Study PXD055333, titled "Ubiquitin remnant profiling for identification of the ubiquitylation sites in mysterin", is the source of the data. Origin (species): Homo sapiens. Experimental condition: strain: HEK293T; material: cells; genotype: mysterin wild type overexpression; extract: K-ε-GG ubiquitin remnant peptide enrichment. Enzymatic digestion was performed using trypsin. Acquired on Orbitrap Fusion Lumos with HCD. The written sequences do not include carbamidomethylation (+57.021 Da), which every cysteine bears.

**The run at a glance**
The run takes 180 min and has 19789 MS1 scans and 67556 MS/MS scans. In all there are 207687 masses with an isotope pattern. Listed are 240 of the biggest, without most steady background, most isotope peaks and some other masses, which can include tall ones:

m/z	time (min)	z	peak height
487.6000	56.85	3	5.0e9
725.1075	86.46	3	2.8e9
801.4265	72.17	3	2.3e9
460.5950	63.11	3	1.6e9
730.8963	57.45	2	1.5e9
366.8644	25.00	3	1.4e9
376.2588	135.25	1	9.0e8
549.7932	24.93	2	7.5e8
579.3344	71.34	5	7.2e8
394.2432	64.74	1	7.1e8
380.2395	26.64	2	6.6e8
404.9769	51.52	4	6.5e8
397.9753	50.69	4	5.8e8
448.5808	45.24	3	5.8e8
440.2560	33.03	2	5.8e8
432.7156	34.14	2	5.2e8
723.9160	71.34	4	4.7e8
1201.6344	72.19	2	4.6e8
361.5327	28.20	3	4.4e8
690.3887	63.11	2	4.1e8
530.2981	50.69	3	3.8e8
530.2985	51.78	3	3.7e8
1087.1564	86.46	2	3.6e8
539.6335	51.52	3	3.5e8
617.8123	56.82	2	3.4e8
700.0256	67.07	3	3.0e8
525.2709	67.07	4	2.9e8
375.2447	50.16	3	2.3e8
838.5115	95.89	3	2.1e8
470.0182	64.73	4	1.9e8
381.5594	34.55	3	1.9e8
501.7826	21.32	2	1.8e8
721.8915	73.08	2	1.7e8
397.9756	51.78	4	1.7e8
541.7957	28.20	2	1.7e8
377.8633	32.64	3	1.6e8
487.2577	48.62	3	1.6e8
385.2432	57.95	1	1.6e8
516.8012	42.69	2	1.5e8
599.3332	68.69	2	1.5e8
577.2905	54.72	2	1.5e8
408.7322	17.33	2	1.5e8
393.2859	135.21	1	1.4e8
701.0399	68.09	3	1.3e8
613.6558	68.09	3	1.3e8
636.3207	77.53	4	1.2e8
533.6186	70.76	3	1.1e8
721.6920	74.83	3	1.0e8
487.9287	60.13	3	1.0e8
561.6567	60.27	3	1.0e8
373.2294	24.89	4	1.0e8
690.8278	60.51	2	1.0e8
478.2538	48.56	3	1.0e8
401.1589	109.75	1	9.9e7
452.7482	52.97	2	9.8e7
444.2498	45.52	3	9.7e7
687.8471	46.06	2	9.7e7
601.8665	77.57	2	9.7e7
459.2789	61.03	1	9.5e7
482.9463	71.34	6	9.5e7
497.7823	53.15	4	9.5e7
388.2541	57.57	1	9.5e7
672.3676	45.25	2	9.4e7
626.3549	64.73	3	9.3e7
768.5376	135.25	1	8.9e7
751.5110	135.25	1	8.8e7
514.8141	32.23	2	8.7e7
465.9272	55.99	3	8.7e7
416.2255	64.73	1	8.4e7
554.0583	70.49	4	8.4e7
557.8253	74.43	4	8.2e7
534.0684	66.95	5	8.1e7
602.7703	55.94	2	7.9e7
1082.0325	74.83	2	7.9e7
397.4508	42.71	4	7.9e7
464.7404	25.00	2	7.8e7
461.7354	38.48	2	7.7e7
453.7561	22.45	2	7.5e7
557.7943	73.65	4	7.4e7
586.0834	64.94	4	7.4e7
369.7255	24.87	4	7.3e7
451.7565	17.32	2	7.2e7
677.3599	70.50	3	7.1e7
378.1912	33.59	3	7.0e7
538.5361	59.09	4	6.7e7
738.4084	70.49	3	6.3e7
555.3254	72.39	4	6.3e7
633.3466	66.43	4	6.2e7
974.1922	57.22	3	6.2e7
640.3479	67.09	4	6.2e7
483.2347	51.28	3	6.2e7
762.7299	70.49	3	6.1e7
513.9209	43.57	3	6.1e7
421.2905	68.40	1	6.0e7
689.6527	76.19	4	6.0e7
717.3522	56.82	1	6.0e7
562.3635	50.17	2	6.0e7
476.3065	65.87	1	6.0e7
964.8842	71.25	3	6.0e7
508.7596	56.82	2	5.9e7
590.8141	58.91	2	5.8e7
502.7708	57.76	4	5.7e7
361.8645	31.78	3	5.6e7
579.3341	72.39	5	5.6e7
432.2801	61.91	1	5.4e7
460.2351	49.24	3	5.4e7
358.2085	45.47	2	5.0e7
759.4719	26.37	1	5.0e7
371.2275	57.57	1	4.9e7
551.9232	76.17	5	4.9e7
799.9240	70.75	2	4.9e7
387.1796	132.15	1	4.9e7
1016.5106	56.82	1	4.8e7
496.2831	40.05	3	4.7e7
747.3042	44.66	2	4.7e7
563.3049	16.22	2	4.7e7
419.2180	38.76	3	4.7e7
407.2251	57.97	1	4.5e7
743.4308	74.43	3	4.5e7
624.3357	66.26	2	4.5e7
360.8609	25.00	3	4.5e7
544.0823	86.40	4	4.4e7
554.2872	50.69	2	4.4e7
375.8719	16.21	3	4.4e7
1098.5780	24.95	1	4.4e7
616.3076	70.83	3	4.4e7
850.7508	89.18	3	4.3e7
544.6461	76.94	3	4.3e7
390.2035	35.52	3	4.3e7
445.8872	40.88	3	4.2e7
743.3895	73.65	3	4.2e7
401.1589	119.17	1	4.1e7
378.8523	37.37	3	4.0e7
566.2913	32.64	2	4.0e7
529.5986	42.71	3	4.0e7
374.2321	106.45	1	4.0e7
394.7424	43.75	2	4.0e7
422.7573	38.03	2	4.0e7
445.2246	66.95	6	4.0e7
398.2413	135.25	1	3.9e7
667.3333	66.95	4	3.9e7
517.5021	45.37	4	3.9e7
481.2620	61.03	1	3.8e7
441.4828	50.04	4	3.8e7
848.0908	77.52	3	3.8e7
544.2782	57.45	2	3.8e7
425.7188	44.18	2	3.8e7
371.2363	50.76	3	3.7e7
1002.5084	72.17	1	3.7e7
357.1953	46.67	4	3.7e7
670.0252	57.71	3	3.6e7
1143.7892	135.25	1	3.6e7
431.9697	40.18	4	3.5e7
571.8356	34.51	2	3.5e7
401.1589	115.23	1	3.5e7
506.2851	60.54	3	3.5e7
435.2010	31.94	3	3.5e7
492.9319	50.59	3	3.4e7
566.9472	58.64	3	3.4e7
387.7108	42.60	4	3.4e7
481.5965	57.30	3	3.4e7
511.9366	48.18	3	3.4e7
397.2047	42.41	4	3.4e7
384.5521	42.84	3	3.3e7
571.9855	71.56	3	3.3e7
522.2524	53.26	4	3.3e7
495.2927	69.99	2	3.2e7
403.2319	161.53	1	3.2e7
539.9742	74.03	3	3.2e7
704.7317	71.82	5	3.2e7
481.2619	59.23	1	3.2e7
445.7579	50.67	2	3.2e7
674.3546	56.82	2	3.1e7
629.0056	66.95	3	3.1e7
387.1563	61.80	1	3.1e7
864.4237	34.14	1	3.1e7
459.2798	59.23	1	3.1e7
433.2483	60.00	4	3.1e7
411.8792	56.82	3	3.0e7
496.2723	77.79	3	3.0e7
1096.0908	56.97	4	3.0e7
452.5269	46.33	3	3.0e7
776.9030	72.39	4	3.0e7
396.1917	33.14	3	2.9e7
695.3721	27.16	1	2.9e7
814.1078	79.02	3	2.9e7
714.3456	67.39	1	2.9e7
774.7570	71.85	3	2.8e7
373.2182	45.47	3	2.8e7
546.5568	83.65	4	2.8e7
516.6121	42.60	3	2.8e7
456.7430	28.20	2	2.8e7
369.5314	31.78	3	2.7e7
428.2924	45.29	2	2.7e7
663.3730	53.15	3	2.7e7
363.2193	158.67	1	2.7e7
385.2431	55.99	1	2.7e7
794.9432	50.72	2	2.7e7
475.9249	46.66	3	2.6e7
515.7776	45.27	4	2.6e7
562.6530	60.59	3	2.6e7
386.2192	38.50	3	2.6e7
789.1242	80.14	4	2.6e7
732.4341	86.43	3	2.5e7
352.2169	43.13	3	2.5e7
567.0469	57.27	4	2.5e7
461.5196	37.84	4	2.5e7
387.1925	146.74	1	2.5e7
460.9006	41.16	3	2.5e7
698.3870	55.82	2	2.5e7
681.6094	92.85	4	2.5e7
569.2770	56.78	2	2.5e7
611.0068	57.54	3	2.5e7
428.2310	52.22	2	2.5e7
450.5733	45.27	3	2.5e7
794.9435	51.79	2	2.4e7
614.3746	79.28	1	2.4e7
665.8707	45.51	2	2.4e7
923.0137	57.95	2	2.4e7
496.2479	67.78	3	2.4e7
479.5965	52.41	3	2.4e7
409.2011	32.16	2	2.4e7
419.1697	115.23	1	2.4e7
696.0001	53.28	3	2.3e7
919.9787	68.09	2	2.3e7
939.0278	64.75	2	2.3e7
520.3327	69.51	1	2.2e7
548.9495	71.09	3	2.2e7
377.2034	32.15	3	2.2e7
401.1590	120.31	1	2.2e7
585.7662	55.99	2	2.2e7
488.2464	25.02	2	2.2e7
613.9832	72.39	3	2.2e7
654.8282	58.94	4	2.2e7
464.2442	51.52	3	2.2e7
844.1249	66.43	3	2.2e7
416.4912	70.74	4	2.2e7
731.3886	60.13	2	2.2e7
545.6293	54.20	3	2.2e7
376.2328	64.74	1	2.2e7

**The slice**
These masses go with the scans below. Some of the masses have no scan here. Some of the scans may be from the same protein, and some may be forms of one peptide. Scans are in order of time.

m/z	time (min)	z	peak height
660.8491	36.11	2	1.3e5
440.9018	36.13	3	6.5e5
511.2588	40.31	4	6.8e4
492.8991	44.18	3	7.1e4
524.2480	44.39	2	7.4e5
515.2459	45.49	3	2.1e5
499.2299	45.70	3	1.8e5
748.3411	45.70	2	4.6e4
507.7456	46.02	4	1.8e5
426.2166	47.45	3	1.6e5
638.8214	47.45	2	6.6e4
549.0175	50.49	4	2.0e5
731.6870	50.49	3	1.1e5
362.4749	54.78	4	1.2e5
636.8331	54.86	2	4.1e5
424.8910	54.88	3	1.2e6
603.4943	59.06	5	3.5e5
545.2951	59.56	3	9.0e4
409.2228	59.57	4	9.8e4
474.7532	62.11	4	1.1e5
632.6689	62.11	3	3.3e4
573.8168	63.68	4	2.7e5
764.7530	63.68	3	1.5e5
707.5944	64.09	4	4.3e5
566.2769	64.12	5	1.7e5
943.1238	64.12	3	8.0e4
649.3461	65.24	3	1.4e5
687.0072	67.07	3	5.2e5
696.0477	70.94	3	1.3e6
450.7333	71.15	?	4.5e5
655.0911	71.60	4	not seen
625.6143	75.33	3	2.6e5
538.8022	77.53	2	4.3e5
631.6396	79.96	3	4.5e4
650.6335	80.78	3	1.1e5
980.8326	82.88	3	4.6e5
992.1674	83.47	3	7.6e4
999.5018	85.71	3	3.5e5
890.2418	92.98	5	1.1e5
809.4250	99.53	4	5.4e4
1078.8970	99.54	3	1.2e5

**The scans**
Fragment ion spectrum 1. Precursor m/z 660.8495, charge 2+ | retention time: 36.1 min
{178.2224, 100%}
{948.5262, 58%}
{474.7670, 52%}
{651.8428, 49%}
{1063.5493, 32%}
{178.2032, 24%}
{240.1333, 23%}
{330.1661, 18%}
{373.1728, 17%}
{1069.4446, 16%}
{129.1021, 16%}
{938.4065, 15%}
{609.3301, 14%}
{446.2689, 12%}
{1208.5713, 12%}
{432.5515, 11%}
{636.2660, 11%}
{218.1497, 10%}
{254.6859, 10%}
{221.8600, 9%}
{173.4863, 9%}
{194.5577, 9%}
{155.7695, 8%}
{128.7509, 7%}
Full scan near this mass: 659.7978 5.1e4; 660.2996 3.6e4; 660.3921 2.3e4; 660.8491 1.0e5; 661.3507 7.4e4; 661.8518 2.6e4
Peak annotations:
| m/z | ion |
|---|---|
| 446.2689 | y4 |
| 609.3301 | y5 |
| 948.5262 | y7 |
| 474.7670 | y7(2+) |
| 1063.5493 | y8 |
| 373.1728 | b3 |
| 240.1333 | b2-H2O |
| 651.8428 | precursor-H2O(2+) |
Sequence: EKDPK[GG]YSALR
ID confidence: very likely, 90%
Protein: Transmembrane protein 205 (TMEM205, Q6UW68)

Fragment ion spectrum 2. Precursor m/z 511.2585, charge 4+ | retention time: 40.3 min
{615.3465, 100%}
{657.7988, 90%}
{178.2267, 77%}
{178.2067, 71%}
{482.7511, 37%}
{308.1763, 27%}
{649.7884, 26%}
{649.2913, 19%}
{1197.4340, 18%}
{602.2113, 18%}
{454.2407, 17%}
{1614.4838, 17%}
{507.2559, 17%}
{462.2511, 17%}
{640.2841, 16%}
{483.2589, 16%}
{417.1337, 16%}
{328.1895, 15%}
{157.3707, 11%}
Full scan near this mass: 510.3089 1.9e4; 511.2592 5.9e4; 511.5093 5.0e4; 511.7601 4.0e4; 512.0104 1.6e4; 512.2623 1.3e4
Peak annotations:
| m/z | ion |
|---|---|
| 615.3465 | y5 |
| 308.1763 | y5(2+) |
| 657.7988 | b11(2+) |
| 649.2913 | b11-NH3(2+) |
| 602.2113 | internal PMEED |
| 649.7884 | b11-NH3(2+) isotope |
Sequence: KETKPEPMEEDLPENKK
ID confidence: toss-up, 60%
Protein: Stress-induced-phosphoprotein 1 (STIP1, P31948), if the peptide is right

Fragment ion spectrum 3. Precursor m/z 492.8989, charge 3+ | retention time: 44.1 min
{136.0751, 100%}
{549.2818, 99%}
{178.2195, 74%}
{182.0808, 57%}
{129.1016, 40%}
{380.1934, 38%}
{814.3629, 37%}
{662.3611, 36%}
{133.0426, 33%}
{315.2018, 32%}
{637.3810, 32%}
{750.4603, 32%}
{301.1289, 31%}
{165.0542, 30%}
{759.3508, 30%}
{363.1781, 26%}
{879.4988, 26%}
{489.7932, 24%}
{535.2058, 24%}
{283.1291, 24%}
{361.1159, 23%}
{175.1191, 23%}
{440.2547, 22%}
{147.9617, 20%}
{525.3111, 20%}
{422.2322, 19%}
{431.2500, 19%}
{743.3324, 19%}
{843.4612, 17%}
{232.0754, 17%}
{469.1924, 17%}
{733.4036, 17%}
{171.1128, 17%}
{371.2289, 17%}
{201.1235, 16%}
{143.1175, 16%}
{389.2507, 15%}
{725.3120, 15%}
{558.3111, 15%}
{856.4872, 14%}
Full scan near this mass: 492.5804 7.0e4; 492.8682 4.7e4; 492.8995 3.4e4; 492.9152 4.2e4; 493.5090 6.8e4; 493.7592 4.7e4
Peak annotations:
| m/z | ion |
|---|---|
| 389.2507 | y2 |
| 843.4612 | y6 |
| 422.2322 | y6(2+) |
| 232.0754 | b2 |
| 361.1159 | b3 |
| 129.1016 | y1-H2O |
| 133.0426 | imm(C(cam)) |
Sequence: ACELCPEEVK[GG]K
ID confidence: likely, 80%
Next best: ACELCPEEVKK[GG] [long shot, 10%]
Positional isomers that this scan does not fully resolve.
Protein: a variant or close relative of Ubiquitin carboxyl-terminal hydrolase 9X (USP9X, Q93008)
Apparently also in the isolation window: KLENCNYAVELGKHPAK (4+), giving y3 315.2018, b3 371.2289, y6 637.3810, y7 750.4603, b6 759.3508, y8 879.4988

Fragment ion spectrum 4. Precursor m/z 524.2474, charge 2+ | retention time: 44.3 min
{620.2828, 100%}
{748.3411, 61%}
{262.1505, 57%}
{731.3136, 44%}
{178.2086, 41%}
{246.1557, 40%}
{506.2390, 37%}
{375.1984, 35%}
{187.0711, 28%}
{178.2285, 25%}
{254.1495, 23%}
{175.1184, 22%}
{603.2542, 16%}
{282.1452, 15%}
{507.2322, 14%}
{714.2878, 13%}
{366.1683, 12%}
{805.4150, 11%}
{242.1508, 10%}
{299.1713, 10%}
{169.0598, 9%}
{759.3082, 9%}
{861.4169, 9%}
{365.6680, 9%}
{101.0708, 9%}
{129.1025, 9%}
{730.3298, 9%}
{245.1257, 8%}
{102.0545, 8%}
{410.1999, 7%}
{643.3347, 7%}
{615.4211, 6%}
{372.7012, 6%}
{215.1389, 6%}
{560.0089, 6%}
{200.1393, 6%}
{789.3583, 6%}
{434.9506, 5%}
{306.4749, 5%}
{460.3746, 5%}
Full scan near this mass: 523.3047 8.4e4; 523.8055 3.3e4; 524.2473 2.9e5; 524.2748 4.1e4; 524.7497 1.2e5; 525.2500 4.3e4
Peak annotations:
| m/z | ion |
|---|---|
| 175.1184 | y1 |
| 246.1557 | y2 |
| 375.1984 | y3 |
| 506.2390 | y4 |
| 620.2828 | y5 |
| 748.3411 | y6 |
| 861.4169 | y7 |
| 187.0711 | b2 |
| 603.2542 | y5-NH3 |
| 730.3298 | y6-H2O |
| 731.3136 | y6-NH3 |
| 365.6680 | y6-H2O(2+) |
| 169.0598 | b2-H2O |
| 282.1452 | b3-H2O |
| 410.1999 | b4-H2O |
| 102.0545 | a1 |
| 242.1508 | internal LQ |
| 299.1713 | internal GLQ |
| 101.0708 | imm(Q) |
Sequence: EGLQNMEAR
ID confidence: near certain, 99%
Protein: Stress-induced-phosphoprotein 1 (STIP1, P31948)

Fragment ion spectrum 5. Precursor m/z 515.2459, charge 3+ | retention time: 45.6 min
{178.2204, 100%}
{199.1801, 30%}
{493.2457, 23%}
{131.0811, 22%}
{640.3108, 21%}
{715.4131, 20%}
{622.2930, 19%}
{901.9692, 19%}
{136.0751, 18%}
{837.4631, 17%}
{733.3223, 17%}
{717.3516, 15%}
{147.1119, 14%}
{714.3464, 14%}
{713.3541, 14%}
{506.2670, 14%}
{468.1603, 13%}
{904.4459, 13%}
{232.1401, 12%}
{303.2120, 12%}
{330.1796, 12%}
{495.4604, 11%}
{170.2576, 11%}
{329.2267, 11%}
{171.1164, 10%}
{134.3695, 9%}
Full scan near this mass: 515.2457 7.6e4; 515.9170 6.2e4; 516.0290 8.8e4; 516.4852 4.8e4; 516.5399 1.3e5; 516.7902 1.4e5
Peak annotations:
| m/z | ion |
|---|---|
| 147.1119 | y1 |
| 622.2930 | y5 |
| 330.1796 | b2 |
| 493.2457 | b3 |
| 640.3108 | b4 |
| 733.3223 | y6-NH3 |
| 904.4459 | b7-H2O |
| 136.0751 | imm(Y) |
Sequence: SK[GG]YFPGQESQMK
ID confidence: very likely, 90%
Protein: Transmembrane and ubiquitin-like domain-containing protein 2 (TMUB2, Q71RG4)

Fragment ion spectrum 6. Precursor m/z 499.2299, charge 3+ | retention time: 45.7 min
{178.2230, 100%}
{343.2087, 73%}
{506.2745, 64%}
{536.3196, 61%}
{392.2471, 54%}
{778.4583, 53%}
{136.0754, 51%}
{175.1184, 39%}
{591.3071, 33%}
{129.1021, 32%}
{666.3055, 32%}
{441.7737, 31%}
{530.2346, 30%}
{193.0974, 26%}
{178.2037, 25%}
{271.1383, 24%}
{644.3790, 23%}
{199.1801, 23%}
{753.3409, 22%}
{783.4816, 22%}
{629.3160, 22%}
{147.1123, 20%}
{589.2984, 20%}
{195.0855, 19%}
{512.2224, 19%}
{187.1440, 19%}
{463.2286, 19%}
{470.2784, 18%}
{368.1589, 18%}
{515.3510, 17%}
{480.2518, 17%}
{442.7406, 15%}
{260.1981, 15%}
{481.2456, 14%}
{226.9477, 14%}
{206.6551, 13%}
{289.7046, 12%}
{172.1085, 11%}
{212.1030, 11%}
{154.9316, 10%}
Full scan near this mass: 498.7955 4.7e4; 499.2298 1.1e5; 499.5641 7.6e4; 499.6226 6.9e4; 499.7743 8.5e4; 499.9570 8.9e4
Peak annotations:
| m/z | ion |
|---|---|
| 175.1184 | y1 |
| 343.2087 | y3 |
| 172.1085 | y3(2+) |
| 506.2745 | y4 |
| 666.3055 | y5 |
| 753.3409 | y6 |
| 195.0855 | b2 |
| 530.2346 | b5 |
| 629.3160 | b6 |
| 368.1589 | y6-H2O(2+) |
| 512.2224 | b5-H2O |
| 136.0754 | imm(Y) |
Sequence: GHTSFVNSCYPAR
ID confidence: near certain, 99%
Protein: U5 small nuclear ribonucleoprotein 40 kDa protein (SNRNP40, Q96DI7)

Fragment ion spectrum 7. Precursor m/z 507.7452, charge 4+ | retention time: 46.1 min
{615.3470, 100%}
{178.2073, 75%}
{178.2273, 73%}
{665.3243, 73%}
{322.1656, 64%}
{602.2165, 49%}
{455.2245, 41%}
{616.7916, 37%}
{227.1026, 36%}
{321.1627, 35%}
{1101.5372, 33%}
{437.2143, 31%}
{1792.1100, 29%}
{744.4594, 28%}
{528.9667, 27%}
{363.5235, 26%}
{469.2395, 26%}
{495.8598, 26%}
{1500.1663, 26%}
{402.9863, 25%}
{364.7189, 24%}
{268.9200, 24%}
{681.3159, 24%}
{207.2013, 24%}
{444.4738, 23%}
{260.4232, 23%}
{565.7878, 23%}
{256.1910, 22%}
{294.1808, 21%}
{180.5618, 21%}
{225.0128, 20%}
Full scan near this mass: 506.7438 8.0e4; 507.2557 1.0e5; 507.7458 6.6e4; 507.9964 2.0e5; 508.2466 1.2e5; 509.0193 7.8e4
Peak annotations:
| m/z | ion |
|---|---|
| 615.3470 | y5 |
| 364.7189 | y6(2+) |
| 1101.5372 | y9 |
| 616.7916 | y10(2+) |
| 665.3243 | y11(2+) |
| 455.2245 | b3-H2O |
| 681.3159 | b5-H2O |
| 469.2395 | internal K[GG]PE |
| 602.2165 | internal PMEED |
Sequence: ETK[GG]PEPMEEDLPENKK
ID confidence: very likely, 90%
Protein: Stress-induced-phosphoprotein 1 (STIP1, P31948)

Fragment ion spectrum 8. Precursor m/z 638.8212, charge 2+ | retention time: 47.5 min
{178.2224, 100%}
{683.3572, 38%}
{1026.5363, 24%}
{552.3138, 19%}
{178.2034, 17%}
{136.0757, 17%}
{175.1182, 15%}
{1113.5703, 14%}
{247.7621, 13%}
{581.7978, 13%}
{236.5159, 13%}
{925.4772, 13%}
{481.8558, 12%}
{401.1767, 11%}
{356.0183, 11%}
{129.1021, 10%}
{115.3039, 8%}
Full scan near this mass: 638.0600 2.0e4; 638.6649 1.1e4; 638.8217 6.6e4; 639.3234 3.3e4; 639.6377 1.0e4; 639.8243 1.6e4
Peak annotations:
| m/z | ion |
|---|---|
| 175.1182 | y1 |
| 552.3138 | y4 |
| 683.3572 | y5 |
| 1026.5363 | y7 |
| 1113.5703 | y8 |
| 136.0757 | imm(Y) |
Sequence: YSTK[GG]MTYLR
ID confidence: near certain, 99%
Protein: Zinc finger MYM-type protein 4 (ZMYM4, Q5VZL5)

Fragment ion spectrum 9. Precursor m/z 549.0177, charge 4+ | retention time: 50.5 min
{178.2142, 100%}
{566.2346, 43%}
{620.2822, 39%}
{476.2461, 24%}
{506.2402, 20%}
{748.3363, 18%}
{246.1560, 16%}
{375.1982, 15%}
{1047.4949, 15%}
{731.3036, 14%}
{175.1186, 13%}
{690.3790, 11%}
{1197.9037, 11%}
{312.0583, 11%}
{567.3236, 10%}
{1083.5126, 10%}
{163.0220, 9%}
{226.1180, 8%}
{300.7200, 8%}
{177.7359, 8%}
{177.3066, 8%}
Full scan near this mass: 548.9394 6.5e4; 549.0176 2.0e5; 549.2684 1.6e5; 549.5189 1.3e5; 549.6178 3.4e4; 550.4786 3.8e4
Relative to scan 4, the neutral mass is about 1145.56 Da heavier. Shared peaks include scan 4's y1, y2, y3, y4, y5 and y6.
Peak annotations:
| m/z | ion |
|---|---|
| 175.1186 | y1 |
| 246.1560 | y2 |
| 375.1982 | y3 |
| 506.2402 | y4 |
| 620.2822 | y5 |
| 748.3363 | y6 |
| 1047.4949 | y9 |
| 566.2346 | b5 |
| 731.3036 | y6-NH3 |
| 226.1180 | internal PQ |
Sequence: HEANNPQLK[GG]EGLQNMEAR
ID confidence: very likely, 90%
Protein: Stress-induced-phosphoprotein 1 (STIP1, P31948)

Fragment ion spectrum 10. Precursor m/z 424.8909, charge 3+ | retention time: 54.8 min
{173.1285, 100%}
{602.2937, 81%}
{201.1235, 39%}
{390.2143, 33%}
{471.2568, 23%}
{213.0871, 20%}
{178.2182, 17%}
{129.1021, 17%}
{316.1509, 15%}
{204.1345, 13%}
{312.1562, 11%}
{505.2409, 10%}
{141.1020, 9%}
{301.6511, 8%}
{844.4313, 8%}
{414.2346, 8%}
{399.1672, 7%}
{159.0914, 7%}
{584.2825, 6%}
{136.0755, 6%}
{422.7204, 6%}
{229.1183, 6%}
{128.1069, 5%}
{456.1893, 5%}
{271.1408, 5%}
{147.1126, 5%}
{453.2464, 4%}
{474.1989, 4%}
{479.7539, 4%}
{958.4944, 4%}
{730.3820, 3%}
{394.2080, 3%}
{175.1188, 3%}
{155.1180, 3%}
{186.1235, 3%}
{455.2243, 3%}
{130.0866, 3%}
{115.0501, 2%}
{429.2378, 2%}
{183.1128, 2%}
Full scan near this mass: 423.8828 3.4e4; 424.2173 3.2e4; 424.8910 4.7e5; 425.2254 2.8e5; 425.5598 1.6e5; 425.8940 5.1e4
Peak annotations:
| m/z | ion |
|---|---|
| 147.1126 | y1 |
| 204.1345 | y2 |
| 390.2143 | y3 |
| 505.2409 | y4 |
| 602.2937 | y5 |
| 301.6511 | y5(2+) |
| 844.4313 | y6 |
| 422.7204 | y6(2+) |
| 201.1235 | b2 |
| 316.1509 | b3 |
| 429.2378 | b4 |
| 129.1021 | y1-H2O |
| 130.0866 | y1-NH3 |
| 186.1235 | y2-H2O |
| 584.2825 | y5-H2O |
| 183.1128 | b2-H2O |
| 173.1285 | a2 |
| 213.0871 | internal PD |
| 229.1183 | internal DL |
| 399.1672 | internal PDW |
| 455.2243 | internal K[GG]PD |
| 456.1893 | internal PDWG |
| 471.2568 | internal DLK[GG] |
| 159.0914 | imm(W) |
Sequence: TVDLK[GG]PDWGK
ID confidence: near certain, 99%
Protein: Stress-induced-phosphoprotein 1 (STIP1, P31948)

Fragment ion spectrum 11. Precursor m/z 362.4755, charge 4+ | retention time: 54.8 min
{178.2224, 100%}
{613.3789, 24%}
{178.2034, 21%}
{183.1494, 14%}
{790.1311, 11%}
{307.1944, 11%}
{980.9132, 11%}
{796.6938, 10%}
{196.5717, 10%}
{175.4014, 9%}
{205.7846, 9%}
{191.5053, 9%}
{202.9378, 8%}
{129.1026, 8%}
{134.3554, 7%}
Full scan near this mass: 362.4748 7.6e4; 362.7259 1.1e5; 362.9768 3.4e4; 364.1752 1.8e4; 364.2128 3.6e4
Peak annotations:
| m/z | ion |
|---|---|
| 613.3789 | y4 |
| 307.1944 | y4(2+) |
Sequence: KGPELPLVPVK[GG]R
ID confidence: toss-up, 60%
Protein: U5 small nuclear ribonucleoprotein 40 kDa protein (SNRNP40, Q96DI7), if the peptide is right

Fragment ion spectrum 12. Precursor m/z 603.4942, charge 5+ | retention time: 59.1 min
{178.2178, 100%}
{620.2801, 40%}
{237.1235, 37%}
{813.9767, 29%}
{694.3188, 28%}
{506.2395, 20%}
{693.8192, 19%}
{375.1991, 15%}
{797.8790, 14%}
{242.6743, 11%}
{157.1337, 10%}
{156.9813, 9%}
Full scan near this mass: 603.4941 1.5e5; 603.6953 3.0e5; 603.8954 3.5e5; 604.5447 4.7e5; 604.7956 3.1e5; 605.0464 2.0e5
Peak annotations:
| m/z | ion |
|---|---|
| 375.1991 | y3 |
| 506.2395 | y4 |
| 620.2801 | y5 |
| 693.8192 | b12(2+) |
| 237.1235 | a2 |
| 694.3188 | b12(2+) isotope |
Sequence: TYEEGLKHEANNPQLK[GG]EGLQNMEAR
ID confidence: toss-up, 40%
Next best: TYEEGLK[GG]HEANNPQLKEGLQNMEAR [long shot, 20%]
Positional isomers that this scan does not fully resolve.
Protein: Stress-induced-phosphoprotein 1 (STIP1, P31948), if the peptide is right

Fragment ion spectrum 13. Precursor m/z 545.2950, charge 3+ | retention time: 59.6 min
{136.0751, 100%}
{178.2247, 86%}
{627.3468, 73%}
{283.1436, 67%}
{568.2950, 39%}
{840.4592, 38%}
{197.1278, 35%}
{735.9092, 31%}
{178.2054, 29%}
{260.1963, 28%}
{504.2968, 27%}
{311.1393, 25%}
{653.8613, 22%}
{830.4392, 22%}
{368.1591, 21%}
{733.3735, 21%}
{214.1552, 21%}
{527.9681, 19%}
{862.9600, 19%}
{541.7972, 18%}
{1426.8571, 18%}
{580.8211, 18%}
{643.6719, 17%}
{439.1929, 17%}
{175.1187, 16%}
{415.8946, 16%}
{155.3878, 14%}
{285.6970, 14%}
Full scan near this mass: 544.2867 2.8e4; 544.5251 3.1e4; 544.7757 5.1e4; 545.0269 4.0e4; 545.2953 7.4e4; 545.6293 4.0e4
Peak annotations:
| m/z | ion |
|---|---|
| 260.1963 | y2 |
| 627.3468 | y5 |
| 840.4592 | y7 |
| 541.7972 | y8(2+) |
| 735.9092 | y11(2+) |
| 311.1393 | b2 |
| 439.1929 | b3 |
| 653.8613 | y10-NH3(2+) |
| 283.1436 | a2 |
| 368.1591 | internal TEH |
| 136.0751 | imm(Y) |
Sequence: YFQLK[GG]NVTEHLK
ID confidence: near certain, 99%
Protein: Zinc finger MYM-type protein 4 (ZMYM4, Q5VZL5)

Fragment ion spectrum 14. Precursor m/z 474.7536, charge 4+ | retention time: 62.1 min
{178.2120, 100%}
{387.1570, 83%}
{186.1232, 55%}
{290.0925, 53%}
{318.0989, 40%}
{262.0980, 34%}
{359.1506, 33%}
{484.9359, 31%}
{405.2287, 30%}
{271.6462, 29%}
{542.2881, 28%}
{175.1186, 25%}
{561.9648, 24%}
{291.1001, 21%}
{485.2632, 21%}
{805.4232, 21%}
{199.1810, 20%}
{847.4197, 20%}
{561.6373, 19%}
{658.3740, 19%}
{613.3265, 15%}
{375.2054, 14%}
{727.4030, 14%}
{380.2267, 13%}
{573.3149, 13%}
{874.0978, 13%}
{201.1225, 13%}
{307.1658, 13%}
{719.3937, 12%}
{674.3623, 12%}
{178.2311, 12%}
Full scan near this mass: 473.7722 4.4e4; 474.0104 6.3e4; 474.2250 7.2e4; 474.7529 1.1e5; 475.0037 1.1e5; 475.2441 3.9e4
Peak annotations:
| m/z | ion |
|---|---|
| 175.1186 | y1 |
| 405.2287 | y3 |
| 542.2881 | y4 |
| 271.6462 | y4(2+) |
| 613.3265 | y5 |
| 307.1658 | y5(2+) |
| 847.4197 | y7 |
| 658.3740 | y10(2+) |
| 484.9359 | y11(3+) |
| 561.6373 | y13(3+) |
| 186.1232 | a2 |
Sequence: NVTEHLK[GG]LSFAHVMR
ID confidence: near certain, 99%
Protein: Zinc finger MYM-type protein 4 (ZMYM4, Q5VZL5)

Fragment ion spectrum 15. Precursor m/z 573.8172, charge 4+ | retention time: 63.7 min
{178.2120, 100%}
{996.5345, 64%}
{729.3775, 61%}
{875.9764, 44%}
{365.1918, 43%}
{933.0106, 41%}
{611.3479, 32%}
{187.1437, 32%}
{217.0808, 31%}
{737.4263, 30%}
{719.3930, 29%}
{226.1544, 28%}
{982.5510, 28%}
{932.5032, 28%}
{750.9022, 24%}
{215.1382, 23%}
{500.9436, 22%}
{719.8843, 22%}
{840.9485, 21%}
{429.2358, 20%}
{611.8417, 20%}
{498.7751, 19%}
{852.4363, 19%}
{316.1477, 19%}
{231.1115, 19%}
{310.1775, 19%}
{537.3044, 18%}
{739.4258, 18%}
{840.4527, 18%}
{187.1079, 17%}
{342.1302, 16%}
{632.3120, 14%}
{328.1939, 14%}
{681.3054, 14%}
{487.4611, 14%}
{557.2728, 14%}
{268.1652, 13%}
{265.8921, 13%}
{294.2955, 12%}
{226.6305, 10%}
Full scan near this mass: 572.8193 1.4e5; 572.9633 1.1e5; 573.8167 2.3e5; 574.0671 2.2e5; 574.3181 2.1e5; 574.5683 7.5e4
Peak annotations:
| m/z | ion |
|---|---|
| 729.3775 | y6 |
| 365.1918 | y6(2+) |
| 996.5345 | y9 |
| 498.7751 | y9(2+) |
| 611.3479 | y11(2+) |
| 719.3930 | y13(2+) |
| 840.4527 | y14(2+) |
| 875.9764 | y15(2+) |
| 932.5032 | y16(2+) |
| 215.1382 | b2 |
| 429.2358 | b4 |
| 187.1437 | a2 |
| 268.1652 | internal PGL |
| 342.1302 | internal PED |
| 840.9485 | y14(2+) isotope |
| 933.0106 | y16(2+) isotope |
Sequence: ITDVLAK[GG]SEPKPGLPEDLQK
ID confidence: very likely, 90%
Protein: Protein CMSS1 (CMSS1, Q9BQ75)

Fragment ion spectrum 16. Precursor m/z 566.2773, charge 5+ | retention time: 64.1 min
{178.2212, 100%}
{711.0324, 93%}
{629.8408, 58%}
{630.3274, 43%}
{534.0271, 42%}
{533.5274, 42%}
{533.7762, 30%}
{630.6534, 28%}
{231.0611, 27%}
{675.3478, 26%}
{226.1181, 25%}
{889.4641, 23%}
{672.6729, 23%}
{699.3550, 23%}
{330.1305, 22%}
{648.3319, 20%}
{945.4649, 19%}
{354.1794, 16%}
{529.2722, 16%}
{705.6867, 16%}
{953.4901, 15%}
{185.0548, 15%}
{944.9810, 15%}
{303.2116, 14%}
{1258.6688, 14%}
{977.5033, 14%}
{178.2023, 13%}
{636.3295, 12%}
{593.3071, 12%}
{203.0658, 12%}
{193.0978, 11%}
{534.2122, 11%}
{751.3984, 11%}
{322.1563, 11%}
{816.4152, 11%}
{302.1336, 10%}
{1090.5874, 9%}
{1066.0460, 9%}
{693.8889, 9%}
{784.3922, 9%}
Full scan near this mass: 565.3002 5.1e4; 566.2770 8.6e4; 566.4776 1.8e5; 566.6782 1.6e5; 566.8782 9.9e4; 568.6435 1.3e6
Peak annotations:
| m/z | ion |
|---|---|
| 303.2116 | y2 |
| 648.3319 | y5 |
| 977.5033 | y7 |
| 1090.5874 | y8 |
| 1258.6688 | y10 |
| 629.8408 | y10(2+) |
| 693.8889 | y11(2+) |
| 751.3984 | y12(2+) |
| 889.4641 | y14(2+) |
| 593.3071 | y14(3+) |
| 953.4901 | y15(2+) |
| 1066.0460 | y17(2+) |
| 711.0324 | y17(3+) |
| 784.3922 | y19(3+) |
| 231.0611 | b2 |
| 330.1305 | b3 |
| 534.2122 | b5 |
| 529.2722 | y4-H2O |
| 630.3274 | y5-H2O |
| 944.9810 | y15-NH3(2+) |
| 203.0658 | a2 |
| 302.1336 | a3 |
| 226.1181 | internal PQ |
| 354.1794 | internal PQQ |
Sequence: DDVFGYPQQFEDKPALSK[GG]TEDRK
ID confidence: near certain, 99%
Protein: Ubiquitin carboxyl-terminal hydrolase 9X (USP9X, Q93008)

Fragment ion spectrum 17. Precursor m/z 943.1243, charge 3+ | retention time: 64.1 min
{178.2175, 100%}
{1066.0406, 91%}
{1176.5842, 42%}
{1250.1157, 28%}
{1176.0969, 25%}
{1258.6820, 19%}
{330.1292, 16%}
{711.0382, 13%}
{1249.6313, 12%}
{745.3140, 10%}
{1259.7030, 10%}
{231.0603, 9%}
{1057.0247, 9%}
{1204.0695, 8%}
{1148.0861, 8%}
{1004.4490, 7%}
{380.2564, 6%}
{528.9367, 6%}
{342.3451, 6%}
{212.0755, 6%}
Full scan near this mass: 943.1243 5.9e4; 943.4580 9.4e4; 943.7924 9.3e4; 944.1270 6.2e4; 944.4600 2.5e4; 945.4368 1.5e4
Same neutral mass as scan 16, in a different charge state and at about the same time. Shared peaks include scan 16's b2, b3, y10 and y17(2+).
Peak annotations:
| m/z | ion |
|---|---|
| 1258.6820 | y10 |
| 1066.0406 | y17(2+) |
| 1176.0969 | y19(2+) |
| 1249.6313 | y20(2+) |
| 231.0603 | b2 |
| 330.1292 | b3 |
| 1057.0247 | y17-H2O(2+) |
| 745.3140 | internal PQQFED |
Sequence: DDVFGYPQQFEDKPALSK[GG]TEDRK
ID confidence: toss-up, 55%
Protein: Ubiquitin carboxyl-terminal hydrolase 9X (USP9X, Q93008), if the peptide is right

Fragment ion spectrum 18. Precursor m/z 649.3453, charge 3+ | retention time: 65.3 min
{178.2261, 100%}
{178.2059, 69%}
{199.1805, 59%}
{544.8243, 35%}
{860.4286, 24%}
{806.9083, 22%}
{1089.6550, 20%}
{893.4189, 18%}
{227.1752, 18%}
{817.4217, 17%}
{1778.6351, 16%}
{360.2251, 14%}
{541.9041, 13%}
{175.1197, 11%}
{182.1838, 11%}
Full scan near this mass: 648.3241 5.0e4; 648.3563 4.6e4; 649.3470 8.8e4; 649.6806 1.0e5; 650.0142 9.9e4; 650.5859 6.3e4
Peak annotations: no assignments
Sequence: unidentified

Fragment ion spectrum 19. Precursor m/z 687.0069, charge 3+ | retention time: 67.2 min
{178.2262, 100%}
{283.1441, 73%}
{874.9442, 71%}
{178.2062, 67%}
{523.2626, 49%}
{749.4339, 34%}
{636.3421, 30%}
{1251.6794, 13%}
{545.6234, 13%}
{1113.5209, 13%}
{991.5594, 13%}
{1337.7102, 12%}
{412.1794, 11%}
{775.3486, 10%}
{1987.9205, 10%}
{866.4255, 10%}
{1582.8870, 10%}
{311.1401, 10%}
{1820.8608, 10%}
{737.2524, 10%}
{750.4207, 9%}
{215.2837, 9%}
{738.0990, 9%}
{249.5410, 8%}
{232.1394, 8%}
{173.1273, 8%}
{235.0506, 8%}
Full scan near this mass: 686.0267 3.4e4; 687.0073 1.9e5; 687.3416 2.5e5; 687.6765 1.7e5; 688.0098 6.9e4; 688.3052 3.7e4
Peak annotations:
| m/z | ion |
|---|---|
| 232.1394 | y2 |
| 523.2626 | y4 |
| 636.3421 | y5 |
| 749.4339 | y6 |
| 991.5594 | y7 |
| 1337.7102 | y10 |
| 874.9442 | y14(2+) |
| 311.1401 | b2 |
| 866.4255 | y14-NH3(2+) |
| 283.1441 | a2 |
Sequence: YFPGQESQMK[GG]LIYQGR
ID confidence: very likely, 90%
Protein: Transmembrane and ubiquitin-like domain-containing protein 2 (TMUB2, Q71RG4)

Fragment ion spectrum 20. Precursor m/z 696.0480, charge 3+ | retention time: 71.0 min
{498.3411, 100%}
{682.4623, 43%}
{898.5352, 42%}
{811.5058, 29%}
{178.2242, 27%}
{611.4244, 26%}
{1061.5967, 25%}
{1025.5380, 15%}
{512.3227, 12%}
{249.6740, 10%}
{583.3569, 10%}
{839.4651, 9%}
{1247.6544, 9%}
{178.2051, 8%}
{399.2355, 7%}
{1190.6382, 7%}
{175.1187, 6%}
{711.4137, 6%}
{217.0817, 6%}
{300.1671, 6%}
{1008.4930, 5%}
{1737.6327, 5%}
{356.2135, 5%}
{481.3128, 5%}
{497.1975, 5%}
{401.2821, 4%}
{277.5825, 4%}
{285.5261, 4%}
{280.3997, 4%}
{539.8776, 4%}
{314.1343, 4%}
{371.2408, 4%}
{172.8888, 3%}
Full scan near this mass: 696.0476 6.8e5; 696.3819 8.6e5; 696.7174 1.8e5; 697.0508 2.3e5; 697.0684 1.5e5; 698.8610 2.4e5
Peak annotations:
| m/z | ion |
|---|---|
| 175.1187 | y1 |
| 401.2821 | y3 |
| 498.3411 | y4 |
| 249.6740 | y4(2+) |
| 611.4244 | y5 |
| 682.4623 | y6 |
| 811.5058 | y7 |
| 898.5352 | y8 |
| 1061.5967 | y9 |
| 1190.6382 | y10 |
| 1247.6544 | y11 |
| 300.1671 | b2 |
| 399.2355 | b3 |
| 512.3227 | b4 |
| 583.3569 | b5 |
| 711.4137 | b6 |
| 356.2135 | b6(2+) |
| 839.4651 | b7 |
| 1025.5380 | b9 |
| 481.3128 | y4-NH3 |
| 371.2408 | a3 |
| 217.0817 | internal SE |
Sequence: GK[GG]VLAQQGEYSEAIPILR
ID confidence: near certain, 99%
Protein: Peptidyl-prolyl cis-trans isomerase FKBP8 (FKBP8, Q14318)

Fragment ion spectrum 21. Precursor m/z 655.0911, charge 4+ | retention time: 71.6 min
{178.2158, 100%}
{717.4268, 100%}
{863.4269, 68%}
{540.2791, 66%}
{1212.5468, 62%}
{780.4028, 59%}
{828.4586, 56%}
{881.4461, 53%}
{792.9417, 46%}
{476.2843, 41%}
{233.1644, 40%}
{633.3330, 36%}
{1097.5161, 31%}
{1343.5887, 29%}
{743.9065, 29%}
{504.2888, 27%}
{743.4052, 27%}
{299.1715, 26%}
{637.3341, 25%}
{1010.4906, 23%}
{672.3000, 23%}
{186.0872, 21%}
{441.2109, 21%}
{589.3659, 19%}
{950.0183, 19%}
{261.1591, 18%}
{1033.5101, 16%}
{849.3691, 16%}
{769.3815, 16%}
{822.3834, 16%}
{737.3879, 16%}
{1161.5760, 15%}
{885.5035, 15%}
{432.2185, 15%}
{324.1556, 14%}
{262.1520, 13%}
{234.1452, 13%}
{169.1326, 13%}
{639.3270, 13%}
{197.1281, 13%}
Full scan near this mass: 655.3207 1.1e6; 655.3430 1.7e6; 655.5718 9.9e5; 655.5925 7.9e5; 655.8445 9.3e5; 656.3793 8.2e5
Peak annotations:
| m/z | ion |
|---|---|
| 234.1452 | y2 |
| 476.2843 | y3 |
| 589.3659 | y4 |
| 197.1281 | y4(3+) |
| 717.4268 | y6 |
| 743.4052 | y13(2+) |
| 792.9417 | y14(2+) |
| 828.4586 | y15(2+) |
| 261.1591 | b2 |
| 849.3691 | b7 |
| 233.1644 | a2 |
| 743.9065 | y13(2+) isotope |
Sequence: FLNDTEELAVARPEDTVGALK[GG]SK
ID confidence: very likely, 90%
Protein: Transmembrane and ubiquitin-like domain-containing protein 2 (TMUB2, Q71RG4)

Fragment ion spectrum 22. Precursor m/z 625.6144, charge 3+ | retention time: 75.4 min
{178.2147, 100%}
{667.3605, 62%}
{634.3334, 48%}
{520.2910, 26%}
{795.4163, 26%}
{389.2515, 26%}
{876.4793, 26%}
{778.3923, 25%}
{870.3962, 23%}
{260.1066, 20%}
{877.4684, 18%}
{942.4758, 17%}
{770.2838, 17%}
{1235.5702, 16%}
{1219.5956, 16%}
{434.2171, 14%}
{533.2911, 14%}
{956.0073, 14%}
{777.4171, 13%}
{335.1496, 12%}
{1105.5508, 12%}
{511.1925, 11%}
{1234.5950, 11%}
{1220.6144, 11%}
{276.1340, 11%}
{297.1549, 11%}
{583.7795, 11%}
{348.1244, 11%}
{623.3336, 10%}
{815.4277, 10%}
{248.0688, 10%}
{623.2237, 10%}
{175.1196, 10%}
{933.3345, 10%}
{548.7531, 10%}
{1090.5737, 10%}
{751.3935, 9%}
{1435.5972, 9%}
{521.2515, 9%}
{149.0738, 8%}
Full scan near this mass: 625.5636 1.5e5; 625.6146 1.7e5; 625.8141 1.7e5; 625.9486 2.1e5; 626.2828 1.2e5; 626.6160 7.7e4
Peak annotations:
| m/z | ion |
|---|---|
| 389.2515 | y2 |
| 520.2910 | y3 |
| 667.3605 | y4 |
| 795.4163 | y5 |
| 1105.5508 | y7 |
| 1234.5950 | y8 |
| 260.1066 | b2 |
| 770.2838 | b6 |
| 778.3923 | y5-NH3 |
| 348.1244 | internal SME |
| 521.2515 | internal FMK[GG] |
Sequence: MQYSMEYFQFMK[GG]K
ID confidence: likely, 80%
Next best: MQYSMEYFQFMKK[GG] [long shot, 15%]
Positional isomers that this scan does not fully resolve.
Protein: Ubiquitin carboxyl-terminal hydrolase 9X (USP9X, Q93008)

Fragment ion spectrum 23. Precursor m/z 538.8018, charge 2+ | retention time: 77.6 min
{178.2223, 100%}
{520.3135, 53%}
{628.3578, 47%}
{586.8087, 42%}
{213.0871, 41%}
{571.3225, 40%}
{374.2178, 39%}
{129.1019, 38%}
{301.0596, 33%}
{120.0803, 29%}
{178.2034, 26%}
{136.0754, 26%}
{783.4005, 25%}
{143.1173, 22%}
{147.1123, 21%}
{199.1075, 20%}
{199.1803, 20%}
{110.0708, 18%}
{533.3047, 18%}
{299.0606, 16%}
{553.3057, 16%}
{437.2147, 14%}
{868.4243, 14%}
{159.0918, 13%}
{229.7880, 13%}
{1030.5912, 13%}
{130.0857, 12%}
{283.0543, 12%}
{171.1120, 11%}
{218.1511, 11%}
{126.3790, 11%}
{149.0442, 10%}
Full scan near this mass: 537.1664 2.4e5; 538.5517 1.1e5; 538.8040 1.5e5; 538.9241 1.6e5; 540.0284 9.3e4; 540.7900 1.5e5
Peak annotations: no assignments
Sequence: none found

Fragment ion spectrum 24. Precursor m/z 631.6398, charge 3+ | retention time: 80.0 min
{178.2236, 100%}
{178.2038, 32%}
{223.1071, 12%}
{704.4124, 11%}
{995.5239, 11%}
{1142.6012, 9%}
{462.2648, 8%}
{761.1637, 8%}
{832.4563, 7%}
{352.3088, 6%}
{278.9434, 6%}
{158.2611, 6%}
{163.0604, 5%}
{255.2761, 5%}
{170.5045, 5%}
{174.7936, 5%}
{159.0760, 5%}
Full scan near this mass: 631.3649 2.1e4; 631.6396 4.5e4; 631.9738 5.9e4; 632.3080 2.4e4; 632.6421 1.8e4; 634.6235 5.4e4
Peak annotations:
| m/z | ion |
|---|---|
| 462.2648 | y4 |
| 704.4124 | y5 |
| 832.4563 | y6 |
| 995.5239 | y7 |
| 1142.6012 | y8 |
| 223.1071 | a2 |
Sequence: YSEIEEFYQK[GG]LSSR
ID confidence: very likely, 90%
Protein: HCLS1-binding protein 3 (HS1BP3, Q53T59)

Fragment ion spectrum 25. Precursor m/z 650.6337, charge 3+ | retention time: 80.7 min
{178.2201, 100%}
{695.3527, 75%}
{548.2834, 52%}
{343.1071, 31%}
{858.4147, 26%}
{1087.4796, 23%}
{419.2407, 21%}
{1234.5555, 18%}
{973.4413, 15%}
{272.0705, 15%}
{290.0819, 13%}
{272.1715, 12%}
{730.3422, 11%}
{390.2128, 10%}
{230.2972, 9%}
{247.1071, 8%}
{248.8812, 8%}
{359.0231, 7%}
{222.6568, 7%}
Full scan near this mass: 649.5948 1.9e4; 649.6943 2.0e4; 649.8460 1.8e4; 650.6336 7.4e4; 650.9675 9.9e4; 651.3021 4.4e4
Peak annotations:
| m/z | ion |
|---|---|
| 272.1715 | y2 |
| 419.2407 | y3 |
| 548.2834 | y4 |
| 695.3527 | y5 |
| 858.4147 | y6 |
| 973.4413 | y7 |
| 1087.4796 | y8 |
| 1234.5555 | y9 |
| 290.0819 | b2 |
| 730.3422 | y10-NH3(2+) |
| 272.0705 | b2-H2O |
| 343.1071 | b3-H2O |
| 390.2128 | internal K[GG]F |
Sequence: ECAIK[GG]FNDYFEFPR
ID confidence: near certain, 99%
Protein: Ubiquitin carboxyl-terminal hydrolase 9X (USP9X, Q93008) (or a close relative)

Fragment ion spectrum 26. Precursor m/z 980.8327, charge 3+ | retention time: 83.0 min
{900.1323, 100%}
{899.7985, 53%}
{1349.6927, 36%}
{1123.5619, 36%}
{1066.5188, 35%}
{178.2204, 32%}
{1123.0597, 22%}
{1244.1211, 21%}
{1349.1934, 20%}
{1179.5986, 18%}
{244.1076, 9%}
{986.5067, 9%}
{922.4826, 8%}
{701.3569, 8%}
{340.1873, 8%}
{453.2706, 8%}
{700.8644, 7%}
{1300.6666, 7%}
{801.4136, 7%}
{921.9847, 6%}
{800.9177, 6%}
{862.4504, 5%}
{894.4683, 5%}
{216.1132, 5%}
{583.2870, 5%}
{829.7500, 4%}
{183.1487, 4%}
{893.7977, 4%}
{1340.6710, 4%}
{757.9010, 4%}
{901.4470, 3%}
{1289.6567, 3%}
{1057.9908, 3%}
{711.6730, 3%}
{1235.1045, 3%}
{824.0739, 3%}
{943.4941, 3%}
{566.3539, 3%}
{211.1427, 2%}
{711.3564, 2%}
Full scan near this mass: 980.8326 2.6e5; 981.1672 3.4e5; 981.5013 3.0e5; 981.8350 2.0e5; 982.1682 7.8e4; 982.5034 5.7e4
Peak annotations:
| m/z | ion |
|---|---|
| 901.4470 | y9 |
| 700.8644 | y14(2+) |
| 800.9177 | y16(2+) |
| 921.9847 | y17(2+) |
| 986.5067 | y18(2+) |
| 1066.5188 | y19(2+) |
| 1123.0597 | y20(2+) |
| 1179.5986 | y21(2+) |
| 1244.1211 | y22(2+) |
| 1300.6666 | y23(2+) |
| 1349.1934 | y24(2+) |
| 899.7985 | y24(3+) |
| 244.1076 | b2 |
| 583.2870 | b5 |
| 1340.6710 | b10 |
| 1235.1045 | y22-H2O(2+) |
| 216.1132 | a2 |
| 340.1873 | internal PLE |
| 453.2706 | internal PLEL |
| 566.3539 | internal PLELL |
| 801.4136 | y16(2+) isotope |
| 900.1323 | y24(3+) isotope |
| 922.4826 | y17(2+) isotope |
| 1123.5619 | y20(2+) isotope |
| 1349.6927 | y24(2+) isotope |
Sequence: GWPLELLCEK[GG]SIGTANRPMGAGEALR
ID confidence: very likely, 90%
Protein: Interleukin enhancer-binding factor 3 (ILF3, Q12906)

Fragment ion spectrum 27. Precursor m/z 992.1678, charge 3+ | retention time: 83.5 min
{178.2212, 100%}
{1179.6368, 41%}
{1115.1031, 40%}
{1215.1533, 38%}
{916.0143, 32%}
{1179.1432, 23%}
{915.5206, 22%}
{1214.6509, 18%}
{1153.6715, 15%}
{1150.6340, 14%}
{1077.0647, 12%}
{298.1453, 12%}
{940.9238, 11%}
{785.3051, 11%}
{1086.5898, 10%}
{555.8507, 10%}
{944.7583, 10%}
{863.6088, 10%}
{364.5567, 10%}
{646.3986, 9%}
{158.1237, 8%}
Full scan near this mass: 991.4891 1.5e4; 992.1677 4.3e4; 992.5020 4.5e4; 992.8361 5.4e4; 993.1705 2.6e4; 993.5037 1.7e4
Peak annotations:
| m/z | ion |
|---|---|
| 1153.6715 | y9 |
| 915.5206 | y15(2+) |
| 1086.5898 | y19(2+) |
| 1115.1031 | y20(2+) |
| 1150.6340 | y21(2+) |
| 1179.1432 | y22(2+) |
| 1214.6509 | y23(2+) |
| 785.3051 | b10-H2O |
| 916.0143 | y15(2+) isotope |
| 1179.6368 | y22(2+) isotope |
| 1215.1533 | y23(2+) isotope |
Sequence: GDSTGEAGAGGGVEPSLEHLLDIQGLPK[GG]R
ID confidence: very likely, 90%
Protein: Transmembrane and ubiquitin-like domain-containing protein 2 (TMUB2, Q71RG4)

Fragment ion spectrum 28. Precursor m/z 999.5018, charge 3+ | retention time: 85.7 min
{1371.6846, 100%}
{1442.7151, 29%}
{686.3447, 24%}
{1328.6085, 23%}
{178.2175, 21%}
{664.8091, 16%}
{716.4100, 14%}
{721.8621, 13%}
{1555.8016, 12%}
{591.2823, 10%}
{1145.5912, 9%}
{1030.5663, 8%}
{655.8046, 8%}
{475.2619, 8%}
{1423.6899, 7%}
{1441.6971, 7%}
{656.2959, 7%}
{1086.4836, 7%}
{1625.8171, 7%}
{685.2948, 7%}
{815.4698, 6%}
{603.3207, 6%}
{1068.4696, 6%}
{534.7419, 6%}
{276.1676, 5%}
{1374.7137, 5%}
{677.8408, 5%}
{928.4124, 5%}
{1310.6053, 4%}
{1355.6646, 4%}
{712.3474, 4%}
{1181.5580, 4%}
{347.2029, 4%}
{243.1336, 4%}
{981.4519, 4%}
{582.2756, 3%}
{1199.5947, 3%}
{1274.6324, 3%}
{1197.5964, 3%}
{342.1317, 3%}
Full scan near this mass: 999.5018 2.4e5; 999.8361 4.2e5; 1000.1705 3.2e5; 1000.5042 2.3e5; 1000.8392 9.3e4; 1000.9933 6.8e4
Peak annotations:
| m/z | ion |
|---|---|
| 276.1676 | y2 |
| 347.2029 | y3 |
| 475.2619 | y4 |
| 603.3207 | y5 |
| 716.4100 | y6 |
| 815.4698 | y7 |
| 1030.5663 | y9 |
| 1145.5912 | y10 |
| 1274.6324 | y11 |
| 1371.6846 | y12 |
| 686.3447 | y12(2+) |
| 1442.7151 | y13 |
| 721.8621 | y13(2+) |
| 1555.8016 | y14 |
| 928.4124 | b12 |
| 1086.4836 | b14 |
| 1328.6085 | b16 |
| 1441.6971 | b17 |
| 1625.8171 | b19 |
| 677.8408 | y12-NH3(2+) |
| 685.2948 | b10-H2O |
| 981.4519 | b13-H2O |
| 1068.4696 | b14-H2O |
| 1181.5580 | b15-H2O |
| 1310.6053 | b16-H2O |
| 1423.6899 | b17-H2O |
| 243.1336 | internal LE |
| 342.1317 | internal PED |
Sequence: GGAGTGGTGSPQASLEILAPEDSQVLQQATR
ID confidence: near certain, 99%
Protein: Angiomotin-like protein 2 (AMOTL2, Q9Y2J4)

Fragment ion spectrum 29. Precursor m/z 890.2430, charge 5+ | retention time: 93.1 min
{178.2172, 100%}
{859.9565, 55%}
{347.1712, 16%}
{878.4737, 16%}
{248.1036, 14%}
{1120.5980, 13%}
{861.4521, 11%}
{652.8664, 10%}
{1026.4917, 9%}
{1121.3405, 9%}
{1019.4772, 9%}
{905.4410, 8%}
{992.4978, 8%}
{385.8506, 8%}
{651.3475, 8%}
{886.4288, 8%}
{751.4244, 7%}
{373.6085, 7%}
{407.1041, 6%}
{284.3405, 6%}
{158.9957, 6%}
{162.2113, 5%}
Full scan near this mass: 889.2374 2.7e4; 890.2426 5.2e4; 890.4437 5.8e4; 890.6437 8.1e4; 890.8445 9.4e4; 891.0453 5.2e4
Peak annotations: no assignments
Sequence: no confident match

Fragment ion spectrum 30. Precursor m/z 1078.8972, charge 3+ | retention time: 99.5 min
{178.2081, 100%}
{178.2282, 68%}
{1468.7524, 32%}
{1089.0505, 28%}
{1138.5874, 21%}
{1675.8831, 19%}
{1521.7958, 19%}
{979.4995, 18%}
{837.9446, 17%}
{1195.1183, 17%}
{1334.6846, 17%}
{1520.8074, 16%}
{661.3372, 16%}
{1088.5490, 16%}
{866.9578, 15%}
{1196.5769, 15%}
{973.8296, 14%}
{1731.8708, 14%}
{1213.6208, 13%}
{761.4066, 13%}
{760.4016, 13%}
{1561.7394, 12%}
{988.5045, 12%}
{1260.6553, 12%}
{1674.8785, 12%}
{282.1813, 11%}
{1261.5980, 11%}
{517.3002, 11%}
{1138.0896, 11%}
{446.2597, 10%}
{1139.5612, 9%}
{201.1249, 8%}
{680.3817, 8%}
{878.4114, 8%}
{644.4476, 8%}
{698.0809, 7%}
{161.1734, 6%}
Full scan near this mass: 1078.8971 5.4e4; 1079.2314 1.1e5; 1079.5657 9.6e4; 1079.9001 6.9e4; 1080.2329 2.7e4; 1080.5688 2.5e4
Peak annotations:
| m/z | ion |
|---|---|
| 446.2597 | y4 |
| 517.3002 | y5 |
| 1213.6208 | y9 |
| 1520.8074 | y12 |
| 1674.8785 | y14 |
| 837.9446 | y14(2+) |
| 988.5045 | y17(2+) |
| 1088.5490 | y19(2+) |
| 1138.0896 | y20(2+) |
| 201.1249 | b2 |
| 1196.5769 | y9-NH3 |
| 979.4995 | y17-H2O(2+) |
| 282.1813 | b3-H2O |
| 661.3372 | internal PATFML |
| 1089.0505 | y19(2+) isotope |
| 1138.5874 | y20(2+) isotope |
| 1675.8831 | y14 isotope |
Sequence: LSVPATFMLVSLDEGPGPPIK[GG]YQYAELGK
ID confidence: very likely, 90%
Protein: Ubiquitin carboxyl-terminal hydrolase 9X (USP9X, Q93008)

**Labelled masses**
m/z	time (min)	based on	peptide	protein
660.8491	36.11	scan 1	EKDPK[GG]YSALR	TMEM205
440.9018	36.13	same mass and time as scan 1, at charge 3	EKDPK[GG]YSALR	TMEM205
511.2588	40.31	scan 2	KETKPEPMEEDLPENKK (uncertain)	STIP1, if the peptide is right
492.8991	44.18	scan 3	ACELCPEEVK[GG]K (site uncertain)	a variant or close relative of USP9X
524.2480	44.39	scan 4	EGLQNMEAR	STIP1
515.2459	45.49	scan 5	SK[GG]YFPGQESQMK	TMUB2
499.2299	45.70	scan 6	GHTSFVNSCYPAR	SNRNP40
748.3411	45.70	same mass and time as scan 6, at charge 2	GHTSFVNSCYPAR	SNRNP40
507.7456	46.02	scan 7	ETK[GG]PEPMEEDLPENKK	STIP1
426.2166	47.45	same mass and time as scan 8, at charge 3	YSTK[GG]MTYLR	ZMYM4
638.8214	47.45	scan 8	YSTK[GG]MTYLR	ZMYM4
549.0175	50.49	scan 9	HEANNPQLK[GG]EGLQNMEAR	STIP1
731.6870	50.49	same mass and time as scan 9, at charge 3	HEANNPQLK[GG]EGLQNMEAR	STIP1
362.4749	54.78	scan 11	KGPELPLVPVK[GG]R (uncertain)	SNRNP40, if the peptide is right
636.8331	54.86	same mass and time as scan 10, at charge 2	TVDLK[GG]PDWGK	STIP1
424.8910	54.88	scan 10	TVDLK[GG]PDWGK	STIP1
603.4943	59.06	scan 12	TYEEGLKHEANNPQLK[GG]EGLQNMEAR (only a guess)	STIP1, if the peptide is right
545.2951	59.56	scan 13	YFQLK[GG]NVTEHLK	ZMYM4
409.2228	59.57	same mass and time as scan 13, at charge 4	YFQLK[GG]NVTEHLK	ZMYM4
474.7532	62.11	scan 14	NVTEHLK[GG]LSFAHVMR	ZMYM4
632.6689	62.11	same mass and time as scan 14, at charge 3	NVTEHLK[GG]LSFAHVMR	ZMYM4
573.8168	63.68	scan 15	ITDVLAK[GG]SEPKPGLPEDLQK	CMSS1
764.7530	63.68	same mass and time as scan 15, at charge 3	ITDVLAK[GG]SEPKPGLPEDLQK	CMSS1
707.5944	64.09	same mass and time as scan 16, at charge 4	DDVFGYPQQFEDKPALSK[GG]TEDRK	USP9X
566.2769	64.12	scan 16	DDVFGYPQQFEDKPALSK[GG]TEDRK	USP9X
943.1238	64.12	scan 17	DDVFGYPQQFEDKPALSK[GG]TEDRK (uncertain)	USP9X, if the peptide is right
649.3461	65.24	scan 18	unassigned	-
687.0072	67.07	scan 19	YFPGQESQMK[GG]LIYQGR	TMUB2
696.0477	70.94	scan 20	GK[GG]VLAQQGEYSEAIPILR	FKBP8
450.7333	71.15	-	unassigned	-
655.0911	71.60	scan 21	FLNDTEELAVARPEDTVGALK[GG]SK	TMUB2
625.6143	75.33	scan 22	MQYSMEYFQFMK[GG]K (site uncertain)	USP9X
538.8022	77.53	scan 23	unassigned	-
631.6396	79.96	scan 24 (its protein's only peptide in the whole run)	YSEIEEFYQK[GG]LSSR	HS1BP3 (rests on one peptide)
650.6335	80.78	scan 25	ECAIK[GG]FNDYFEFPR	USP9X (or a close relative)
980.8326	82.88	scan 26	GWPLELLCEK[GG]SIGTANRPMGAGEALR	ILF3
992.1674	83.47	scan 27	GDSTGEAGAGGGVEPSLEHLLDIQGLPK[GG]R	TMUB2
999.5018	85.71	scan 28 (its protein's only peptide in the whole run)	GGAGTGGTGSPQASLEILAPEDSQVLQQATR	AMOTL2 (rests on one peptide)
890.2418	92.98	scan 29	unassigned	-
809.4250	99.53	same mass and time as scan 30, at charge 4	LSVPATFMLVSLDEGPGPPIK[GG]YQYAELGK	USP9X
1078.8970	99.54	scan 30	LSVPATFMLVSLDEGPGPPIK[GG]YQYAELGK	USP9X

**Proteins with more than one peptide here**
- Scans 3, 16, 22, 25 and 30: 5 peptides of Ubiquitin carboxyl-terminal hydrolase 9X (USP9X, Q93008) or of its close relatives. Scan 17 may belong here too.
- Scans 4, 7, 9 and 10: 4 peptides of Stress-induced-phosphoprotein 1 (STIP1, P31948). These scans cover residues 64-73, 101-118 and 208-223 of its 543 residues. Scans 2 and 12 may belong here too.
- Scans 5, 19, 21 and 27: 4 peptides of Transmembrane and ubiquitin-like domain-containing protein 2 (TMUB2, Q71RG4). These scans cover residues 118-146 and 180-218 of its 321 residues.
- Scans 8, 13 and 14: 3 peptides of Zinc finger MYM-type protein 4 (ZMYM4, Q5VZL5). These scans cover residues 1390-1409 and 1416-1424 of its 1548 residues.